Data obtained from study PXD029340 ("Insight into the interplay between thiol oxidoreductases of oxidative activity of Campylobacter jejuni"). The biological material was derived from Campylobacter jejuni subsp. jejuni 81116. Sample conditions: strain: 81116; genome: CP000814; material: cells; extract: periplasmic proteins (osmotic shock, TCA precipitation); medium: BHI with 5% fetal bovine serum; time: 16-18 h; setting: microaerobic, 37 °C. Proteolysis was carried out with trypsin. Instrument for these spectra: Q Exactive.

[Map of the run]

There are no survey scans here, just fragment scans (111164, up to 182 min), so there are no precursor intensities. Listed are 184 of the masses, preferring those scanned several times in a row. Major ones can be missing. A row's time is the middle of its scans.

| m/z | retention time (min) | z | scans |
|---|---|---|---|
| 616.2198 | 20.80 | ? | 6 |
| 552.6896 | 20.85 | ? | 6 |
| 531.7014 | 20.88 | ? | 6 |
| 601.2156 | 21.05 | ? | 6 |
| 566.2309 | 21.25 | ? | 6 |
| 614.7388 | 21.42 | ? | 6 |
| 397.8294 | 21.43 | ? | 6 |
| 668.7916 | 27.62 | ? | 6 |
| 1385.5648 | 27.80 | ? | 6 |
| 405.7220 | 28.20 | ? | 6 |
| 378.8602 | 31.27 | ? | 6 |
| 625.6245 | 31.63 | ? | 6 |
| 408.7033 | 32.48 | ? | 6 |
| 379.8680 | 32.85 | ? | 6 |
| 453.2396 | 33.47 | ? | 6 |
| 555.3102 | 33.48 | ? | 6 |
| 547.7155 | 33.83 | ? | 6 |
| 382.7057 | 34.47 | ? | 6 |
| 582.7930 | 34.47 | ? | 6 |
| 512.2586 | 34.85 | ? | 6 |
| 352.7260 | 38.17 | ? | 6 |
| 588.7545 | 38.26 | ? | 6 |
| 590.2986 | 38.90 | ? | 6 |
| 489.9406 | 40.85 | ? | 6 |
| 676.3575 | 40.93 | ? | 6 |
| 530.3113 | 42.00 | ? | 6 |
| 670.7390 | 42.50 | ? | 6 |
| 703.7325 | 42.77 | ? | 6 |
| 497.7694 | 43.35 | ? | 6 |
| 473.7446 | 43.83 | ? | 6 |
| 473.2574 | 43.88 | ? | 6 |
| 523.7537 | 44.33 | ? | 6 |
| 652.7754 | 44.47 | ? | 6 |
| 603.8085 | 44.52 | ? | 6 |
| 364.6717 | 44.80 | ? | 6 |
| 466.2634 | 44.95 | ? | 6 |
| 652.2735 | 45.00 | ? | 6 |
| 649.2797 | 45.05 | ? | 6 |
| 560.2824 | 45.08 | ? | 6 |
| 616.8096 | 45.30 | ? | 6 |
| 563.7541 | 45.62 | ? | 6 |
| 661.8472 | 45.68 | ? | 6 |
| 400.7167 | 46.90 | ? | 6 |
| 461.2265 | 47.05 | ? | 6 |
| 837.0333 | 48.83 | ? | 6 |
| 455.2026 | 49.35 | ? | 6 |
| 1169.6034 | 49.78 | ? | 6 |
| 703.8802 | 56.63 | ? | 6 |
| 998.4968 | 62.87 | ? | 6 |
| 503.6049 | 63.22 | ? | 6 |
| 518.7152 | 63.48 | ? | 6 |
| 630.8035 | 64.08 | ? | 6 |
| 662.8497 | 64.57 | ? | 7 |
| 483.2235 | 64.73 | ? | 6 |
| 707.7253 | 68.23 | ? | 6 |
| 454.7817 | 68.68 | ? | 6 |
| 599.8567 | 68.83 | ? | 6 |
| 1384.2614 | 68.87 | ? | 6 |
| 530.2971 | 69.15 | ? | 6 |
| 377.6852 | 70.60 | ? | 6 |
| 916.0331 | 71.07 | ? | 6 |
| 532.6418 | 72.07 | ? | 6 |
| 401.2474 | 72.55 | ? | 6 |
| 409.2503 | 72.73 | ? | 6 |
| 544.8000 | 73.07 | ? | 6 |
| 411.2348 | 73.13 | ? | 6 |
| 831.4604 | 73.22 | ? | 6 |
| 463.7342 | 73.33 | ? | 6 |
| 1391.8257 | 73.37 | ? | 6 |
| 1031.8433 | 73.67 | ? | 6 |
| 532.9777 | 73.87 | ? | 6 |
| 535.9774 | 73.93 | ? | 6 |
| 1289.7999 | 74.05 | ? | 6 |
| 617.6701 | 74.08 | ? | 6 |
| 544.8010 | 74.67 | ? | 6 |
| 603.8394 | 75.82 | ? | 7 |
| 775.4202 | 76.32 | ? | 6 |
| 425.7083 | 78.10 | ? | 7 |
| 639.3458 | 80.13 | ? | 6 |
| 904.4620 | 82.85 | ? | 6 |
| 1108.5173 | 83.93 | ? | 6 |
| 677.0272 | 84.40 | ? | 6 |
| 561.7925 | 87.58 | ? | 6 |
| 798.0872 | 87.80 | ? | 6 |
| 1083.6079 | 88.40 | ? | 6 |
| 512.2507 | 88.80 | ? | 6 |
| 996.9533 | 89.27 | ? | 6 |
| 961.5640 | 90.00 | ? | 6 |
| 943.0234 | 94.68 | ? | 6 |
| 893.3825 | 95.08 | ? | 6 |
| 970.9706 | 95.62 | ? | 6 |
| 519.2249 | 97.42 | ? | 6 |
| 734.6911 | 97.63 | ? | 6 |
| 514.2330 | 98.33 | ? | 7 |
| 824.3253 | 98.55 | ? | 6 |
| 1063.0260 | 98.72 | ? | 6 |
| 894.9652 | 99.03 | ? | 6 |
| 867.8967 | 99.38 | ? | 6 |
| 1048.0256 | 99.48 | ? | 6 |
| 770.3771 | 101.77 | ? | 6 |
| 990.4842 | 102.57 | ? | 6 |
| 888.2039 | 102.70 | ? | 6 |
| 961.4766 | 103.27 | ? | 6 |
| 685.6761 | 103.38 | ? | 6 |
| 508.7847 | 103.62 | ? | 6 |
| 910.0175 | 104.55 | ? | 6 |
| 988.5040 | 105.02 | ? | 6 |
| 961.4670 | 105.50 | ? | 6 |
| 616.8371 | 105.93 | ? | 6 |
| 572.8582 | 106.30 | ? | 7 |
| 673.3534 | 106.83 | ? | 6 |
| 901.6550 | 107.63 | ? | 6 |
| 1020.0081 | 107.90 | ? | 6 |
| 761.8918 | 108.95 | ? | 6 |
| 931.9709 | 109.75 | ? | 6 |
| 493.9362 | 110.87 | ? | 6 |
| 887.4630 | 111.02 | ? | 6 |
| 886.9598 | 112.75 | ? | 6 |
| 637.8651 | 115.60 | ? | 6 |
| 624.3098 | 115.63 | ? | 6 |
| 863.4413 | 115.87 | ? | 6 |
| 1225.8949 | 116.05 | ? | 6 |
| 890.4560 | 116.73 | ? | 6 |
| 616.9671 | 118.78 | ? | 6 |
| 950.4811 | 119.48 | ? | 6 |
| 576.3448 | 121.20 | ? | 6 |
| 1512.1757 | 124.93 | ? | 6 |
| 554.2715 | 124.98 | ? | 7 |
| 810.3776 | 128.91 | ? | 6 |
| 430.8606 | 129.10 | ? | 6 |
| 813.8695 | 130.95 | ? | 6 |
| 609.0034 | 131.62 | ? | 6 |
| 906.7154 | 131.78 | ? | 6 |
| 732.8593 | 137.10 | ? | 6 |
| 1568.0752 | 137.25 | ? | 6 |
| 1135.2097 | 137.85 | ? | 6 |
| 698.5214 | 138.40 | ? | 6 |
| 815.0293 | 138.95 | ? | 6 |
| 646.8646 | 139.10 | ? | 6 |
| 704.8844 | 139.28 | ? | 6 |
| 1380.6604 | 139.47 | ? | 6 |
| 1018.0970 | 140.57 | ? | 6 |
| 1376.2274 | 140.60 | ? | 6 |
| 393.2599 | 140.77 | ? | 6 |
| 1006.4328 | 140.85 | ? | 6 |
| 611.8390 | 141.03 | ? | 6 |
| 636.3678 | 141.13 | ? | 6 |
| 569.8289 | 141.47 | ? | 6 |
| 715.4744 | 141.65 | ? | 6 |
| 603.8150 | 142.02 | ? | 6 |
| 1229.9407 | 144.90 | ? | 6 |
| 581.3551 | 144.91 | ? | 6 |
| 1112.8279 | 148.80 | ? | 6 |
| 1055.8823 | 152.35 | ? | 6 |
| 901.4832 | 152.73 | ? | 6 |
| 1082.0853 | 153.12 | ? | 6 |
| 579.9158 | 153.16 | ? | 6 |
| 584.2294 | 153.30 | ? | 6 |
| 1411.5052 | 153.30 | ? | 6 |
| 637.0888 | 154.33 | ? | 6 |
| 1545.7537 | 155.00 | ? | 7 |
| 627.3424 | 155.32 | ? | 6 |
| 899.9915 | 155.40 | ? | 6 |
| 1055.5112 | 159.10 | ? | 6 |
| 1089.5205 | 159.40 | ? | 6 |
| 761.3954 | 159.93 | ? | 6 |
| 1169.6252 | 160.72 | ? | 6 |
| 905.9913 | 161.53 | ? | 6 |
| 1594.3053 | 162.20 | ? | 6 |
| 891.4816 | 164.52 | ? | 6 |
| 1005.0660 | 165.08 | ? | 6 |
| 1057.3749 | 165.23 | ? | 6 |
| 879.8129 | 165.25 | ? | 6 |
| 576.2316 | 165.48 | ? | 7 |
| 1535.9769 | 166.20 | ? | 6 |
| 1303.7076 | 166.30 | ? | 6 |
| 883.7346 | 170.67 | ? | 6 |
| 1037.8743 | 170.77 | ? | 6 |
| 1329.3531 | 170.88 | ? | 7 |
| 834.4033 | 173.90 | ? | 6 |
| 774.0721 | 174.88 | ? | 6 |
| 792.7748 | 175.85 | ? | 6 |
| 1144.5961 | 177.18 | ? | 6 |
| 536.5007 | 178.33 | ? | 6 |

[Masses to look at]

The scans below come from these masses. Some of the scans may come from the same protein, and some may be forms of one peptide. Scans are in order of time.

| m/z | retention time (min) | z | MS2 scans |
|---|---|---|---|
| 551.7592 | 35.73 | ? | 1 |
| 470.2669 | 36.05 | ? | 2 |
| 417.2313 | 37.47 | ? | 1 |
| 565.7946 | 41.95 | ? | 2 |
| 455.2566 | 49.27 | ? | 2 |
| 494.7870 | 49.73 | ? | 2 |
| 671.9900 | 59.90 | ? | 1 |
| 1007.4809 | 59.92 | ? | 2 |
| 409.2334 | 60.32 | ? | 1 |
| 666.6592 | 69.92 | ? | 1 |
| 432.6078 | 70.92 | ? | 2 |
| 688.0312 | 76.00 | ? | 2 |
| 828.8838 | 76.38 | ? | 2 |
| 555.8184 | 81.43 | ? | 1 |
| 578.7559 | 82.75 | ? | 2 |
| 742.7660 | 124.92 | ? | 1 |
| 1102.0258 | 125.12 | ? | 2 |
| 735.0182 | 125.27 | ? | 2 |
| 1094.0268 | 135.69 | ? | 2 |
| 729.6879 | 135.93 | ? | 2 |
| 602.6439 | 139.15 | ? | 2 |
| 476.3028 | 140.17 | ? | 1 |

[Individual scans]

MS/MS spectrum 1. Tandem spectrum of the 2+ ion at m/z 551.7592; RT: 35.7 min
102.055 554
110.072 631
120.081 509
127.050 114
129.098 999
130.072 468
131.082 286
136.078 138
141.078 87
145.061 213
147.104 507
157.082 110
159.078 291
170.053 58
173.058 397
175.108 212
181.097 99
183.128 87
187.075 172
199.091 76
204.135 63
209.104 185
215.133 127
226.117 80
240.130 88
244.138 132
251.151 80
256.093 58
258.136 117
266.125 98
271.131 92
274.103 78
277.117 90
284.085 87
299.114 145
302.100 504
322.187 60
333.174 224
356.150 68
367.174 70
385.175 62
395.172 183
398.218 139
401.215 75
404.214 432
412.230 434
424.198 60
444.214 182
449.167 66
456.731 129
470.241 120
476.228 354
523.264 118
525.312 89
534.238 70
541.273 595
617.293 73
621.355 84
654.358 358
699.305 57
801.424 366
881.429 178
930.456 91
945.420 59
Best hit: DGEFIHAGEK - 0.99
Source protein: DNA-directed RNA polymerase subunit beta' (rpoC, A8FKR4)
What each peak is:
mz,ion
102.06,imm. E
110.07,imm. H
120.08,imm. F
145.06,a2
173.06,b2
266.13,int(HAG)
274.10,a3
284.09,b3-H2O
302.10,b3
322.19,int(IHA)
333.17,y3
398.22,int(FIH)
401.22,y7++
404.21,y4
449.17,b4
456.73,y8-H2O++
523.26,y5-H2O
541.27,y5
654.36,y6
699.31,b6
801.42,y7
930.46,y8

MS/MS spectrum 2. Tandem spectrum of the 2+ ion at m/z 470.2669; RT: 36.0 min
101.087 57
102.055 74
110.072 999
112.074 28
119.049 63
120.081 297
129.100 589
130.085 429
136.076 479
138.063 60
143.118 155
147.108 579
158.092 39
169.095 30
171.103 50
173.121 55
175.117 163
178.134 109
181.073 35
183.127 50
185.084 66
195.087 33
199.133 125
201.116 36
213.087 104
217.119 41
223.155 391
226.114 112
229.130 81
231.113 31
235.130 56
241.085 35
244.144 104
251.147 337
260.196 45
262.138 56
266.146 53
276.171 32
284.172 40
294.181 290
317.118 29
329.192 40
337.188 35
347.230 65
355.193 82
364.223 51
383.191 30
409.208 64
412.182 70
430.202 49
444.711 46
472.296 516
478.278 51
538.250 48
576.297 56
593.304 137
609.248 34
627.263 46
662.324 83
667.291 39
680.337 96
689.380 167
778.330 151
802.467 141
Best hit: HLLNDSIK - 0.99
Source protein: Lytic transglycosylase domain-containing protein (FYY26_06840, A0A5Y8S0C8)
What each peak is:
mz,ion
110.07,imm. H
130.09,y1-NH3
223.16,a2
251.15,b2
260.20,y2
347.23,y3
478.28,b4
576.30,y5
593.30,b5
662.32,b6-H2O
680.34,b6
689.38,y6
802.47,y7

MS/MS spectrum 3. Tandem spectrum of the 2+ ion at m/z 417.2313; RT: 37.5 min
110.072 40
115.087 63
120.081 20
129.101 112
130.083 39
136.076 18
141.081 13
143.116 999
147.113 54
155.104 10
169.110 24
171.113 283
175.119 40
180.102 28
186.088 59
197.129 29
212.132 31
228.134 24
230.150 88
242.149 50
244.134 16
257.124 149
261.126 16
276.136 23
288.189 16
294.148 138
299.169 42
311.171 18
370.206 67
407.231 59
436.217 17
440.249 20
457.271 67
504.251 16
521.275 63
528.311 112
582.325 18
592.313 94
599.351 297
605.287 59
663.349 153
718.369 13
Best hit: GLAANLM(+15.99)K - 0.99
Source protein: Fumarate hydratase class II (fumC, O69294)
What each peak is:
mz,ion
129.10,y1-H2O
143.12,a2
147.11,y1
171.11,b2
186.09,int(AN)
228.13,int(NL)
230.15,y2-CH4SO
242.15,b3
257.12,int(AAN)
261.13,int(LM(+15.99))
276.14,y2-H2O
294.15,y2
299.17,int(ANL)
370.21,int(LAAN)
407.23,y3
504.25,y4-NH3
521.28,y4
528.31,y5-CH4SO
592.31,y5
599.35,y6-CH4SO
663.35,y6

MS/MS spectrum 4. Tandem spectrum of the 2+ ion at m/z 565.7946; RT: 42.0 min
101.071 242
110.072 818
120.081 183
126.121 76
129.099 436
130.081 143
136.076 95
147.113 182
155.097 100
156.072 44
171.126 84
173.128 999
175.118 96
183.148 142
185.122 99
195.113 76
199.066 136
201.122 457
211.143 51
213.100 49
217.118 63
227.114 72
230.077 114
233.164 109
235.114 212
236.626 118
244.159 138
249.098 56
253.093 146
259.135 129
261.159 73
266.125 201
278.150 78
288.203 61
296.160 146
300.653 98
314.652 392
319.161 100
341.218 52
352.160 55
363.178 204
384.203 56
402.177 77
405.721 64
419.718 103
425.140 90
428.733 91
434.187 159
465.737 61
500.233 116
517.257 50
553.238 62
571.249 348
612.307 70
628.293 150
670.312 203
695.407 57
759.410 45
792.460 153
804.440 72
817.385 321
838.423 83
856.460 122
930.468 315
Best hit: TVIFVHDGDK - 0.99
Source protein: DNA-directed RNA polymerase subunit beta' (rpoC, A8FKR4)
What each peak is:
mz,ion
110.07,imm. H
120.08,imm. F
147.11,y1
173.13,a2
201.12,b2
233.16,int(IF-CO)
253.09,int(HD)
261.16,int(IF)
319.16,y3
352.16,int(VHD)
384.20,int(FVH)
425.14,int(HDGD)
434.19,y4
465.74,y8++
553.24,y5-H2O
571.25,y5
670.31,y6
817.39,y7
930.47,y8

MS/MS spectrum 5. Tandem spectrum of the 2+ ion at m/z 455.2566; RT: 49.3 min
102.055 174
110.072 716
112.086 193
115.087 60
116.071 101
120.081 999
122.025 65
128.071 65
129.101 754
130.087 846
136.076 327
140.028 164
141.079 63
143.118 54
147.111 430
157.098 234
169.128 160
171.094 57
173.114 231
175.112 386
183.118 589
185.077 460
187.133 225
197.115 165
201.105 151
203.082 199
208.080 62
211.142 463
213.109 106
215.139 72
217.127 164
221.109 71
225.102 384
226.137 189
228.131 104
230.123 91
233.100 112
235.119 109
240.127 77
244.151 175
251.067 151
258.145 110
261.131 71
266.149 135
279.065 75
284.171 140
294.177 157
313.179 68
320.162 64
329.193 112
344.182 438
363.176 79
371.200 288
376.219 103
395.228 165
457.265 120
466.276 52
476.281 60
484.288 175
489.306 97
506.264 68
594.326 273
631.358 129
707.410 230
Best hit: TTLAQTFK - 0.99
Source protein: Lytic transglycosylase domain-containing protein (FYY26_06840, A0A5Y8S0C8)
What each peak is:
mz,ion
120.08,imm. F
129.10,y1-H2O
130.09,y1-NH3
147.11,y1
294.18,y2
395.23,y3
506.26,y4-NH3
594.33,y5
707.41,y6

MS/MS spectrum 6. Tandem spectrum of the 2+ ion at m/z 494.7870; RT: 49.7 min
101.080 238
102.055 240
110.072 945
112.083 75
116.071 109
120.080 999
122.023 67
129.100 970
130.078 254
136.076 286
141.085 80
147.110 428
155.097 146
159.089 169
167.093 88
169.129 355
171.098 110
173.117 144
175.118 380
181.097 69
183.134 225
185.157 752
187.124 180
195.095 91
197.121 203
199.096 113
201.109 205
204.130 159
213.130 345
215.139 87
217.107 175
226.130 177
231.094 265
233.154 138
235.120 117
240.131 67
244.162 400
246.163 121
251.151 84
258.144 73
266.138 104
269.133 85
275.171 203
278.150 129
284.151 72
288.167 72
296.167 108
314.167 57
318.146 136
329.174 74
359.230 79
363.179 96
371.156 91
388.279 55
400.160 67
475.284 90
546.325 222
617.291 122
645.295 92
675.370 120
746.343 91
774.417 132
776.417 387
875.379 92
Best hit: VLTEASIAGK - 0.90
Source protein: DNA-directed RNA polymerase subunit beta' (rpoC, A8FKR4)
What each peak is:
mz,ion
102.06,imm. E
204.13,y2
258.14,y3-NH3
275.17,y3
475.28,y5
546.33,y6
675.37,y7
776.42,y8

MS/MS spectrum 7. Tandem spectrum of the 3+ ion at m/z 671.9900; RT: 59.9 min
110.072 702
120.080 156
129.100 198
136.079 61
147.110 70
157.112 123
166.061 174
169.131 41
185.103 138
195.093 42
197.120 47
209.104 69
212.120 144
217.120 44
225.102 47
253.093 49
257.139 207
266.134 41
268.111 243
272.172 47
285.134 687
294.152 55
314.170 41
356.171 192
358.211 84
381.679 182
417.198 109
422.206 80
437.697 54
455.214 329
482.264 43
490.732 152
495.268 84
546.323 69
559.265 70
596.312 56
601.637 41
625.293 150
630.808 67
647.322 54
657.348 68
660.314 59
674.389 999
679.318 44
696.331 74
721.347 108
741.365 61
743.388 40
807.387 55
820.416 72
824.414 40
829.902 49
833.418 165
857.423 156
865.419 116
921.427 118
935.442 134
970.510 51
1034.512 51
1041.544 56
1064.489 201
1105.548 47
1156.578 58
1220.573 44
Best hit: FHALTSHDAINFTHGAM(+15.99)K - 0.99
Source protein: Fumarate hydratase class II (fumC, O69294)
What each peak is:
mz,ion
110.07,imm. H
120.08,imm. F
147.11,y1
209.10,int(HA)
253.09,int(HD)
257.14,a2
285.13,b2
294.15,y2
356.17,b3
358.21,y4-CH4SO
422.21,y4
455.21,b8++
490.73,b9++
495.27,y5-CH4SO
559.27,y5
596.31,y6-CH4SO
647.32,y12-CH4SO++
660.31,y6
679.32,y12++
743.39,y7-CH4SO
807.39,y7
829.90,y15++
833.42,y16-CH4SO++
857.42,y8-CH4SO
865.42,y16++
921.43,y8
970.51,y9-CH4SO
1034.51,y9
1041.54,y10-CH4SO
1105.55,y10
1156.58,y11-CH4SO
1220.57,y11

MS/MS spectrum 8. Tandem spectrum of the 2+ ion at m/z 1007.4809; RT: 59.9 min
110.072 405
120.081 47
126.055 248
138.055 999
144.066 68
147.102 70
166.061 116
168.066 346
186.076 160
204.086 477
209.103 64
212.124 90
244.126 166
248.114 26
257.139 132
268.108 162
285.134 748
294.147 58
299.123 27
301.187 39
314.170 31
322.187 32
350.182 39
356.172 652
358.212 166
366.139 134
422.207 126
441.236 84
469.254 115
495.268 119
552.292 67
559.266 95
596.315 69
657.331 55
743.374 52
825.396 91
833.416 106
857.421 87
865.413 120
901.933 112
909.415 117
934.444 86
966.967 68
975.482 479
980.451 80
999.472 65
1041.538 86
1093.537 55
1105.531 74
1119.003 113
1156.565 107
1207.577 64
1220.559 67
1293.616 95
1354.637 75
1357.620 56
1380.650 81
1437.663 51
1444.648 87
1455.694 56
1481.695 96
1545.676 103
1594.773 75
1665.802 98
The same neutral mass as scan 7, in a different charge state and at about the same time. Recurring here: that scan's b2, b3, y2, y4, y5, y10, y11 and y16++.
Best hit: FHALTSHDAINFTHGAM(+15.99)K - 0.99
Source protein: Fumarate hydratase class II (fumC, O69294)
What each peak is:
mz,ion
110.07,imm. H
120.08,imm. F
257.14,a2
285.13,b2
294.15,y2
301.19,y3-CH4SO
322.19,int(HAL)
356.17,b3
422.21,y4
469.25,b4
495.27,y5-CH4SO
552.29,b5-H2O
559.27,y5
596.32,y6-CH4SO
657.33,b6
743.37,y7-CH4SO
825.40,b15++
833.42,y16-CH4SO++
857.42,y8-CH4SO
865.41,y16++
909.42,b8
934.44,b17++
975.48,precursor-CH4SO++
980.45,b9
1041.54,y10-CH4SO
1093.54,b10
1105.53,y10
1156.57,y11-CH4SO
1207.58,b11
1220.56,y11
1354.64,b12
1357.62,y12
1380.65,y13-CH4SO
1437.66,b13-H2O
1444.65,y13
1455.69,b13
1481.70,y14-CH4SO
1545.68,y14

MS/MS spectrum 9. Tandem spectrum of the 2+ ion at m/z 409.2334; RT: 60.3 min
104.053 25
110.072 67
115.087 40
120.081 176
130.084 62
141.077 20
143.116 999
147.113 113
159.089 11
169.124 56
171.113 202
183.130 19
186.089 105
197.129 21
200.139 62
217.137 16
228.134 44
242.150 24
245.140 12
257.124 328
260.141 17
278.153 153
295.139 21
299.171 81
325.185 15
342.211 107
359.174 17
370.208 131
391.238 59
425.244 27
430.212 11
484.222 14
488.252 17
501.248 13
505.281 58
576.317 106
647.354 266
Compared with scan 3, this peptide measures about 16.00 Da lighter. Shared peaks include that scan's b2, b3 and y1. Moved by the same mass: that scan's y2 to 278.15, y3 to 391.24, y4 to 505.28, y5 to 576.32, y6 to 647.35.
Best hit: GLAANLMK - 0.99
Source protein: Fumarate hydratase class II (fumC, O69294)
What each peak is:
mz,ion
104.05,imm. M
130.08,y1-NH3
143.12,a2
147.11,y1
171.11,b2
186.09,int(AN)
200.14,int(NL-CO)
228.13,int(NL)
242.15,b3
257.12,int(AAN)
260.14,y2-H2O
278.15,y2
299.17,int(ANL)
359.17,int(NLM)
370.21,int(LAAN)
391.24,y3
430.21,int(ANLM)
488.25,y4-NH3
505.28,y4
576.32,y5
647.35,y6

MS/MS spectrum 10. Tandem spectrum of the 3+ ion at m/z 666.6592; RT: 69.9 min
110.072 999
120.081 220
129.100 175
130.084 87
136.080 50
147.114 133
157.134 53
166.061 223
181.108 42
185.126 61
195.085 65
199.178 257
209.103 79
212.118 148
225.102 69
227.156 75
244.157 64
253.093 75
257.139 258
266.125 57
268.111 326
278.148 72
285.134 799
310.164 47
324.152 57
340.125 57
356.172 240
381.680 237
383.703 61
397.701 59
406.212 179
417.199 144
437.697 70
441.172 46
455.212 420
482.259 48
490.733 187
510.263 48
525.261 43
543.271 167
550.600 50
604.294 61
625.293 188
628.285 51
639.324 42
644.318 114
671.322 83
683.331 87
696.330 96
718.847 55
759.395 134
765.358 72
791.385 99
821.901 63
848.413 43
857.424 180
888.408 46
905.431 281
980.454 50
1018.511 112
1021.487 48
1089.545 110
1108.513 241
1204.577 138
Relative to scan 8, the neutral mass is about 15.99 Da lighter. Shared peaks include that scan's b2, b3 and b9. Shifted by that mass, divided by the ion's charge: that scan's y4 to 406.21, y5 to 543.27, y10 to 1089.55, y11 to 1204.58, y16++ to 857.42.
Best hit: FHALTSHDAINFTHGAMK - 0.99
Source protein: Fumarate hydratase class II (fumC, O69294)
What each peak is:
mz,ion
110.07,imm. H
120.08,imm. F
130.08,y1-NH3
147.11,y1
157.13,int(AL-CO)
181.11,int(HA-CO)
185.13,int(AL)
209.10,int(HA)
253.09,int(HD)
257.14,a2
266.13,int(HGA)
285.13,b2
340.13,int(SHD)
356.17,b3
397.70,b7++
406.21,y4
441.17,int(TSHD)
455.21,b8++
490.73,b9++
543.27,y5
604.29,b11++
639.32,b6-H2O
644.32,y6
671.32,y12++
765.36,y14++
791.39,y7
821.90,y15++
848.41,y16-H2O++
857.42,y16++
888.41,y8-NH3
905.43,y8
980.45,b9
1018.51,y9
1089.55,y10
1204.58,y11

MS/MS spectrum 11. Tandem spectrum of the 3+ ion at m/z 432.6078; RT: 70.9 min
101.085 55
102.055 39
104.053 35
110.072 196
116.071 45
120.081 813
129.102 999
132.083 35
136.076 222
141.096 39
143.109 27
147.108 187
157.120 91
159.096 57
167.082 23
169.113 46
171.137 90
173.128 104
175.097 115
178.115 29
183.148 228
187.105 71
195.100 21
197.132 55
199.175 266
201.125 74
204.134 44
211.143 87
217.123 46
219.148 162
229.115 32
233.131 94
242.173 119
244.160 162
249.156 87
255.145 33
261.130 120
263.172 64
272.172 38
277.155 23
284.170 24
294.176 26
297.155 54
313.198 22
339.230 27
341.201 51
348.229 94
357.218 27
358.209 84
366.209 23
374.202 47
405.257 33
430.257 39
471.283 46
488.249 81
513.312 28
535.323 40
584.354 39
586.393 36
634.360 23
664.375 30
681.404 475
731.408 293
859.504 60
Best hit: IIPLKPYINPK - 0.80
Source protein: Lytic transglycosylase domain-containing protein (FYY26_06840, A0A5Y8S0C8), if the peptide is right
What each peak is:
mz,ion
129.10,y1-H2O
136.08,imm. Y
357.22,y9+++
358.21,y3
366.21,y6++
430.26,y7++
535.32,y9++
634.36,y5
731.41,y6
859.50,y7

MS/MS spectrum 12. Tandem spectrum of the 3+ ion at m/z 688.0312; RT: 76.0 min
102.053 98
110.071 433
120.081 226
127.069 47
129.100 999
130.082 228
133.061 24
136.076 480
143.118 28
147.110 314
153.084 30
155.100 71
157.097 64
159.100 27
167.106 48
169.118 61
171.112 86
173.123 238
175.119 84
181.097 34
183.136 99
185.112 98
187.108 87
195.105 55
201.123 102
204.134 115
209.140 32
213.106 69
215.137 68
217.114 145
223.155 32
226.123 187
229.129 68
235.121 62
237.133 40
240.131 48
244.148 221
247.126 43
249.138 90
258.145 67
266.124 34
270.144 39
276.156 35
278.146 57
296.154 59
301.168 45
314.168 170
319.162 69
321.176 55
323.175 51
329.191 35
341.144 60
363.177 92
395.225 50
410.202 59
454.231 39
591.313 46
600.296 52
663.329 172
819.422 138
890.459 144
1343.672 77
Best hit: KYDLAKPNELAGVSGSIDGK - 0.90
Source protein: DNA-directed RNA polymerase subunit beta' (rpoC, A8FKR4)
What each peak is:
mz,ion
102.05,imm. E
136.08,imm. Y
147.11,y1
187.11,y2-NH3
204.13,y2
258.15,int(GSI)
319.16,y3
341.14,int(PNE)
454.23,int(PNEL)
591.31,b5
663.33,y7
819.42,y9
890.46,y10
1343.67,y14

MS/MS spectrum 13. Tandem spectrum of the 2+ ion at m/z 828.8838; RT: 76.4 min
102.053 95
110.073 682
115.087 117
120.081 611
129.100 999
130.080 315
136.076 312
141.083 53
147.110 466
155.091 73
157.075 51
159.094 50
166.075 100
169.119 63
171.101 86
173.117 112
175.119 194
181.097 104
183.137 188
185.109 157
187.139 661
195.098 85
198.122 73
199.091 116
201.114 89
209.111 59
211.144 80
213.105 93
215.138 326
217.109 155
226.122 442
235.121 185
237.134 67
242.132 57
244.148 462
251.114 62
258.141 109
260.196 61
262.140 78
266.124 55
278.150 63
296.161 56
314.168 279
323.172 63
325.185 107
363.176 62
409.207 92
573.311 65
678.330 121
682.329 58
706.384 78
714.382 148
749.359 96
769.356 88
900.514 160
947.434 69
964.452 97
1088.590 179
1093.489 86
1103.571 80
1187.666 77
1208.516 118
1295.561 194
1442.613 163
Best hit: TLFSDENTASSDEIK - 0.50; or TLFSDENTASSDELK - 0.50
I/L variants: identical fragment masses.
Source protein: MinD/ParA family protein (F9I23_07440, A0A5T0I5A1)
What each peak is (top candidate):
mz,ion
102.05,imm. E
120.08,imm. F
129.10,y1-H2O
147.11,y1
187.14,a2
215.14,b2
260.20,y2
678.33,y6
749.36,y7
769.36,y14-H2O++
947.43,y9-NH3
964.45,y9
1093.49,y10
1208.52,y11
1295.56,y12
1442.61,y13

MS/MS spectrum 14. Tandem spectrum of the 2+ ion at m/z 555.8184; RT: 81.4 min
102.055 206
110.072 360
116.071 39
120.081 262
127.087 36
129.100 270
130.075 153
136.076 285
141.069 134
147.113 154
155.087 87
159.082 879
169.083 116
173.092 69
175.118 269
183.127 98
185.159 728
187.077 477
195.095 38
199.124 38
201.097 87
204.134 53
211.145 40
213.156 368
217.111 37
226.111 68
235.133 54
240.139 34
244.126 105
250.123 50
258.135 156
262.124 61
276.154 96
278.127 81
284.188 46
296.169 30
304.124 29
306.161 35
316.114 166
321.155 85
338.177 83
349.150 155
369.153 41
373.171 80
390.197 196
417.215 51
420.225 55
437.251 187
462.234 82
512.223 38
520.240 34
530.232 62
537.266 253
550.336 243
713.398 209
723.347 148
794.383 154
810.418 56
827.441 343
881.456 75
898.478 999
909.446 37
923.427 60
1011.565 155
Best hit: VLANYIVYR - 0.99
Source protein: Lytic transglycosylase domain-containing protein (FYY26_06840, A0A5Y8S0C8)
What each peak is:
mz,ion
136.08,imm. Y
175.12,y1
321.16,y2-NH3
349.15,int(ANY)
420.23,y3-NH3
437.25,y3
462.23,int(LANY)
550.34,y4
713.40,y5
810.42,y6-NH3
827.44,y6
881.46,y7-NH3
898.48,y7
1011.57,y8

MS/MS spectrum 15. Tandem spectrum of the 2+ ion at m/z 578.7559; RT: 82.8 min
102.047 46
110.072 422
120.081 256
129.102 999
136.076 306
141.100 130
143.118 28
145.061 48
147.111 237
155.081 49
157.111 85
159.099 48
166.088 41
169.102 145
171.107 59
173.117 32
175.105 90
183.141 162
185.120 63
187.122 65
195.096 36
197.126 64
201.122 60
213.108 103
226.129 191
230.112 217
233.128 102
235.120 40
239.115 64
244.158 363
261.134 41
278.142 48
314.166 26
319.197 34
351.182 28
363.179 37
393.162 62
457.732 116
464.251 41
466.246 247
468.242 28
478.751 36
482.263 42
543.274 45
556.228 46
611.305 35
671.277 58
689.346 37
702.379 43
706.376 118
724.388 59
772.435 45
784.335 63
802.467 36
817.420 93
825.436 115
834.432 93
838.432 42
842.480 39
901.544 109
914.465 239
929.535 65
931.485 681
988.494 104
Best hit: SGVEIDYC(+45.99)PK - 0.55
Source protein: Transcription factor zinc-finger domain-containing protein (GRO02_02535, A0A6F9MV97), if the peptide is right
What each peak is:
mz,ion
129.10,y1-H2O
136.08,imm. Y
145.06,b2
147.11,y1
393.16,y3
468.24,b5-H2O
556.23,y4
784.34,y6

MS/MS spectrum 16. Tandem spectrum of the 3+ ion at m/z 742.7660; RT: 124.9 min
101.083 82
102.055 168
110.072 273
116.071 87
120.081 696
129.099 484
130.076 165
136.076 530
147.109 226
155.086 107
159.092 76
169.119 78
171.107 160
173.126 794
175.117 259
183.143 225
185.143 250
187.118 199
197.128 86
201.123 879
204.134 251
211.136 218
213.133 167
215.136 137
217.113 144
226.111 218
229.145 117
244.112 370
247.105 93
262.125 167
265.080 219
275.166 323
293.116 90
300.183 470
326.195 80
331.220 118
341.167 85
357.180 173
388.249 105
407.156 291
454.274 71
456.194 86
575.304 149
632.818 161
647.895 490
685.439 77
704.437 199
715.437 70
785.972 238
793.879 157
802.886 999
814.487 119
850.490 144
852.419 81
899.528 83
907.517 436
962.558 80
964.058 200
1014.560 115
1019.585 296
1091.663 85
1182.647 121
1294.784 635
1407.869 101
Best hit: SLVINEYLPSGVRPTLVIAGK - 0.90
Source protein: DNA-directed RNA polymerase subunit beta' (rpoC, A8FKR4)
What each peak is:
mz,ion
102.06,imm. E
136.08,imm. Y
173.13,a2
201.12,b2
204.13,y2
357.18,int(INE)
407.16,int(NEY)
454.27,int(VRPT)
647.90,y13++
704.44,y14++
785.97,y15++
850.49,y16++
907.52,y17++
964.06,y18++
1294.78,y13
1407.87,y14

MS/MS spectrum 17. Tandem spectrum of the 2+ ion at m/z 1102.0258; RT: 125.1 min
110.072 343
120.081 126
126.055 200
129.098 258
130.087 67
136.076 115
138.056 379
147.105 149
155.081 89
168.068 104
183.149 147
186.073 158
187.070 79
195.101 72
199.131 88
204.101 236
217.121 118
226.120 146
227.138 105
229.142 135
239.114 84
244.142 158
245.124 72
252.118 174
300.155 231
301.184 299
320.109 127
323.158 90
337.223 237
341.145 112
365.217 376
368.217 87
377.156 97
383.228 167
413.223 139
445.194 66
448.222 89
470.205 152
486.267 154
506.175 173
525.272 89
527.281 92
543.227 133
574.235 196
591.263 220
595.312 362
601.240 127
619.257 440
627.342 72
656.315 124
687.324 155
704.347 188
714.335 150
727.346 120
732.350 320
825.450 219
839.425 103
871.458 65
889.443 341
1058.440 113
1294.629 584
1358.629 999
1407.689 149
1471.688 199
Best hit: C(+45.99)GLGELIIPENEPGSSIM(+15.99)PGK - 0.90
Source protein: Fumarate hydratase class II (fumC, O69294)
What each peak is:
mz,ion
130.09,y1-NH3
300.16,int(LGE)
301.18,y3
320.11,b3
341.15,int(PEN)
448.22,y4
506.18,b5
591.26,a6
601.24,b6-H2O
619.26,b6
704.35,a7
714.34,b7-H2O
727.35,y14-H2O++
732.35,b7
825.45,y9-CH4SO
889.44,y9
1294.63,y13-CH4SO
1358.63,y13
1471.69,y14

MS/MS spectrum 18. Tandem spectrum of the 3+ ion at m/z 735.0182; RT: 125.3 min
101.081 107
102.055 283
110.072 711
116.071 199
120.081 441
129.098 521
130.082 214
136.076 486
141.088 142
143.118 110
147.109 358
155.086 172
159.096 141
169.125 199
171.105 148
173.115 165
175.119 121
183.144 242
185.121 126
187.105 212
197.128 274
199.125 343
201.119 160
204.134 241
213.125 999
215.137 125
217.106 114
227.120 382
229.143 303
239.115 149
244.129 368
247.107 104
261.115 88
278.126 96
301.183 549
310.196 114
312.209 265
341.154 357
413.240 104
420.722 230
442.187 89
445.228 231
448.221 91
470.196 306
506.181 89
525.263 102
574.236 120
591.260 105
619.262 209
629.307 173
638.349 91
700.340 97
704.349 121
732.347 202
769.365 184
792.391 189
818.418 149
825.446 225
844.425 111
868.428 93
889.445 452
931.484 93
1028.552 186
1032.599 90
The same neutral mass as scan 17, at another charge and at about the same time. Shared peaks include scan 17's b5, b6, b7, y3, y4 and y9.
Best hit: C(+45.99)GLGELIIPENEPGSSIM(+15.99)PGK - 0.90
Source protein: Fumarate hydratase class II (fumC, O69294)
What each peak is:
mz,ion
102.06,imm. E
187.11,y2-NH3
204.13,y2
301.18,y3
445.23,y9++
448.22,y4
506.18,b5
591.26,a6
619.26,b6
704.35,a7
732.35,b7
792.39,y8
825.45,y9-CH4SO
889.45,y9

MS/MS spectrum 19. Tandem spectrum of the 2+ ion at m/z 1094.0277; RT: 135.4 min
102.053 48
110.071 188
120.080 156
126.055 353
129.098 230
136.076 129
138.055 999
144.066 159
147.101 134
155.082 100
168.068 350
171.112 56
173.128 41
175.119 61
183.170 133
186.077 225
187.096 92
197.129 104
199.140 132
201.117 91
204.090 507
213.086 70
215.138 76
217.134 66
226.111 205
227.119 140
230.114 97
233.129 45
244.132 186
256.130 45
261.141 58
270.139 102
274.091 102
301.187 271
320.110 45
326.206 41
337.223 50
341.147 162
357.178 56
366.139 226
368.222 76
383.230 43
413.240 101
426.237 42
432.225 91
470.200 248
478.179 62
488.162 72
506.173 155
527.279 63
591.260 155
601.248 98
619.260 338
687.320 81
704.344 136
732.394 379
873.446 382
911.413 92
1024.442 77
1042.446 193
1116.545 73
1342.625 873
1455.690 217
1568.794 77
Compared with scan 18, this peptide measures about 15.99 Da lighter. The peaks in common include scan 18's b5, b6 and y3. Moved by the same mass: that scan's y4 to 432.23, y9 to 873.45.
Best hit: C(+45.99)GLGELIIPENEPGSSIMPGK - 0.90
Source protein: Fumarate hydratase class II (fumC, O69294)
What each peak is:
mz,ion
301.19,y3
320.11,b3
341.15,int(PEN)
357.18,int(GLGE)
413.24,int(LGEL)
432.23,y4
478.18,a5
488.16,b5-H2O
506.17,b5
591.26,a6
601.25,b6-H2O
619.26,b6
873.45,y9
1116.55,y11
1342.63,y13
1455.69,y14
1568.79,y15

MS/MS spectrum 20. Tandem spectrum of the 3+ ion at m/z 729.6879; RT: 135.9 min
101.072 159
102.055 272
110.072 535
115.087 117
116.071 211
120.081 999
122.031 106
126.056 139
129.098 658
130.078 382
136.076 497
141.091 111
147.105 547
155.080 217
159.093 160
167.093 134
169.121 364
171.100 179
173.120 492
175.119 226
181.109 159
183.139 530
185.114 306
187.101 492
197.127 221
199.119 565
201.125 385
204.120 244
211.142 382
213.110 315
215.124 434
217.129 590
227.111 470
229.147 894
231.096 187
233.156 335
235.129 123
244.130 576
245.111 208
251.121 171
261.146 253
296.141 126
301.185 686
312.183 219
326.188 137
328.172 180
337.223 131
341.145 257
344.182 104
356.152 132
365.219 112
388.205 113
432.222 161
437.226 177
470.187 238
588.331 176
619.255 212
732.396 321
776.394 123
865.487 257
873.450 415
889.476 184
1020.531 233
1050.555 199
Same neutral mass as scan 19, at another charge. Recurring here: that scan's b6, y3, y4 and y9.
Best hit: C(+45.99)GLGELIIPENEPGSSIMPGK - 0.90
Source protein: Fumarate hydratase class II (fumC, O69294)
What each peak is:
mz,ion
102.06,imm. E
301.19,y3
432.22,y4
437.23,y9++
619.26,b6
776.39,y8
873.45,y9

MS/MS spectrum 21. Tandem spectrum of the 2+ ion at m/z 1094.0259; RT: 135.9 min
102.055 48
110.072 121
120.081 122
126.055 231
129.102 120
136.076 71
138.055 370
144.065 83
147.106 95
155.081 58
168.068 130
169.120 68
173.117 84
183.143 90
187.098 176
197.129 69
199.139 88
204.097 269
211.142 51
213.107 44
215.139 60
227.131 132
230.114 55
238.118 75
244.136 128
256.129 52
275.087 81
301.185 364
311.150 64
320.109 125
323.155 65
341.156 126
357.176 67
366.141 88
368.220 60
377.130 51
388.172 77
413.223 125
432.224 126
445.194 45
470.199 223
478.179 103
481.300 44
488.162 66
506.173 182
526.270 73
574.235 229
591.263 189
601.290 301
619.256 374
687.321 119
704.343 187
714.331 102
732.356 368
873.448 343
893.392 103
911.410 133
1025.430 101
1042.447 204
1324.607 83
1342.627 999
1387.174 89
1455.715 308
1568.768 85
Same precursor as scan 19. Shared peaks include that scan's b3, b5, b6, y3, y4, y9, y13 and y14.
Best hit: C(+45.99)GLGELIIPENEPGSSIMPGK - 0.90
Source protein: Fumarate hydratase class II (fumC, O69294)
What each peak is:
mz,ion
102.06,imm. E
129.10,y1-H2O
301.19,y3
320.11,b3
357.18,int(GLGE)
377.13,b4
432.22,y4
478.18,a5
488.16,b5-H2O
506.17,b5
591.26,a6
619.26,b6
714.33,b7-H2O
873.45,y9
1324.61,y13-H2O
1342.63,y13
1455.72,y14

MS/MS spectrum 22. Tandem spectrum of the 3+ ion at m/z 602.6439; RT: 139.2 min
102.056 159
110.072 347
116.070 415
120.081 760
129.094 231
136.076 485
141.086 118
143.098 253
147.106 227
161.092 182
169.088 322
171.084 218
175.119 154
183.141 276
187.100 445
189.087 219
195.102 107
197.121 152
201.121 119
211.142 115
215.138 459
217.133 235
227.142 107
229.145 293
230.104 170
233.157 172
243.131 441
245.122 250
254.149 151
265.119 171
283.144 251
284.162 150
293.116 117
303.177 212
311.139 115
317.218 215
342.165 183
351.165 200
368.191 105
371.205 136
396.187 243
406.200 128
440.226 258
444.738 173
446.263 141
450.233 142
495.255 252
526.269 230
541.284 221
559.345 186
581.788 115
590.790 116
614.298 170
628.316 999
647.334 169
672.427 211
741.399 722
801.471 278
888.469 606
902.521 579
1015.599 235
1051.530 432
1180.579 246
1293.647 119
Best hit: EGLNVLEYFISTHGAR - 0.99
Source protein: DNA-directed RNA polymerase subunit beta' (rpoC, A8FKR4)
What each peak is:
mz,ion
102.06,a1
110.07,imm. H
120.08,imm. F
136.08,imm. Y
161.09,int(ST-CO)
175.12,y1
189.09,int(ST)
283.14,int(YF-CO)
303.18,y3
311.14,int(YF)
371.21,y7++
396.19,b4-H2O
406.20,int(LEY)
444.74,y8++
495.26,b5-H2O
526.27,y9++
541.28,y5
581.79,y10-H2O++
590.79,y10++
628.32,y6
647.33,y11++
741.40,y7
888.47,y8
1051.53,y9
1180.58,y10
1293.65,y11

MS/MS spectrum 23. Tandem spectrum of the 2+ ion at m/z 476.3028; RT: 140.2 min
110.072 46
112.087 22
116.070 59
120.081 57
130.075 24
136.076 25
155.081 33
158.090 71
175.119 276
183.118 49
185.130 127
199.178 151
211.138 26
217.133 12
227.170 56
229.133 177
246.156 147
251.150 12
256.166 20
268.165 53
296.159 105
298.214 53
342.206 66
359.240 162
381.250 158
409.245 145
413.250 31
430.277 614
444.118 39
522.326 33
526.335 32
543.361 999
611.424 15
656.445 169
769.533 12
Best hit: (-17.03)-QALILAIAR - 0.99
Source protein: Lytic transglycosylase domain-containing protein (FYY26_06840, A0A5Y8S0C8)
What each peak is:
mz,ion
112.09,imm. R-NH3
155.08,a2
158.09,y1-NH3
175.12,y1
185.13,int(AL)
246.16,y2
256.17,int(AIA)
268.17,a3
296.16,b3
298.21,int(ALI)
359.24,y3
381.25,a4
409.25,b4
413.25,y4-NH3
430.28,y4
522.33,b5
526.34,y5-NH3
543.36,y5
656.45,y6
769.53,y7

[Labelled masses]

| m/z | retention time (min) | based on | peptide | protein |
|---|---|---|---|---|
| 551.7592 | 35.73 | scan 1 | DGEFIHAGEK | rpoC |
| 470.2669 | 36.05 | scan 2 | HLLNDSIK | Lytic transglycosylase domain-containing protein (A0A5Y8S0C8) |
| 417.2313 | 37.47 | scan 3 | GLAANLM(+15.99)K | fumC |
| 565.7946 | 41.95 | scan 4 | TVIFVHDGDK | rpoC |
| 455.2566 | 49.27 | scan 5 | TTLAQTFK | Lytic transglycosylase domain-containing protein (A0A5Y8S0C8) |
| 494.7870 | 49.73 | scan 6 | VLTEASIAGK | rpoC |
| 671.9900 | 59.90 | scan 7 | FHALTSHDAINFTHGAM(+15.99)K | fumC |
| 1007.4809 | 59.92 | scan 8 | FHALTSHDAINFTHGAM(+15.99)K | fumC |
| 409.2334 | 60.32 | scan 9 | GLAANLMK | fumC |
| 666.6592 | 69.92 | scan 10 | FHALTSHDAINFTHGAMK | fumC |
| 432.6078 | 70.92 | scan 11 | IIPLKPYINPK (uncertain) | Lytic transglycosylase domain-containing protein (A0A5Y8S0C8), if the peptide is right |
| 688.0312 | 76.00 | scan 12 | KYDLAKPNELAGVSGSIDGK | rpoC |
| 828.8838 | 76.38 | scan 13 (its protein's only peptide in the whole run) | TLFSDENTASSDEIK (I or L uncertain) | MinD/ParA family protein (A0A5T0I5A1) (rests on one peptide) |
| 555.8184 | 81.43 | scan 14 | VLANYIVYR | Lytic transglycosylase domain-containing protein (A0A5Y8S0C8) |
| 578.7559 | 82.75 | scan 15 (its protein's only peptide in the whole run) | SGVEIDYC(+45.99)PK (uncertain) | Transcription factor zinc-finger domain-containing protein (A0A6F9MV97), if the peptide is right (rests on one peptide) |
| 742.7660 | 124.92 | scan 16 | SLVINEYLPSGVRPTLVIAGK | rpoC |
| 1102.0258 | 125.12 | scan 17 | C(+45.99)GLGELIIPENEPGSSIM(+15.99)PGK | fumC |
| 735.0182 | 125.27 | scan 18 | C(+45.99)GLGELIIPENEPGSSIM(+15.99)PGK | fumC |
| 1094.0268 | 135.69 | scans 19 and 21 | C(+45.99)GLGELIIPENEPGSSIMPGK | fumC |
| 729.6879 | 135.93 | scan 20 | C(+45.99)GLGELIIPENEPGSSIMPGK | fumC |
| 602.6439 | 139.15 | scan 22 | EGLNVLEYFISTHGAR | rpoC |
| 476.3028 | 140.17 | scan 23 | (-17.03)-QALILAIAR | Lytic transglycosylase domain-containing protein (A0A5Y8S0C8) |

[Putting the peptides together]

- Scans 1, 4, 6, 12, 16 and 22: 6 peptides of DNA-directed RNA polymerase subunit beta' (rpoC, A8FKR4). These scans cover residues 763-778, 1022-1041, 1215-1235, 1248-1257, 1342-1351 and 1473-1482 of its 1517 residues.
- Scans 2, 5, 14 and 23: 4 peptides of Lytic transglycosylase domain-containing protein (FYY26_06840, A0A5Y8S0C8). These scans cover residues 122-129, 380-388 and 506-522 of its 541 residues. Scan 11 may belong here too.
- Scans 3, 7, 8, 9, 10, 17, 18, 19, 20 and 21: 3 peptides of Fumarate hydratase class II (fumC, O69294). These scans cover residues 264-289 and 303-323 of its 463 residues.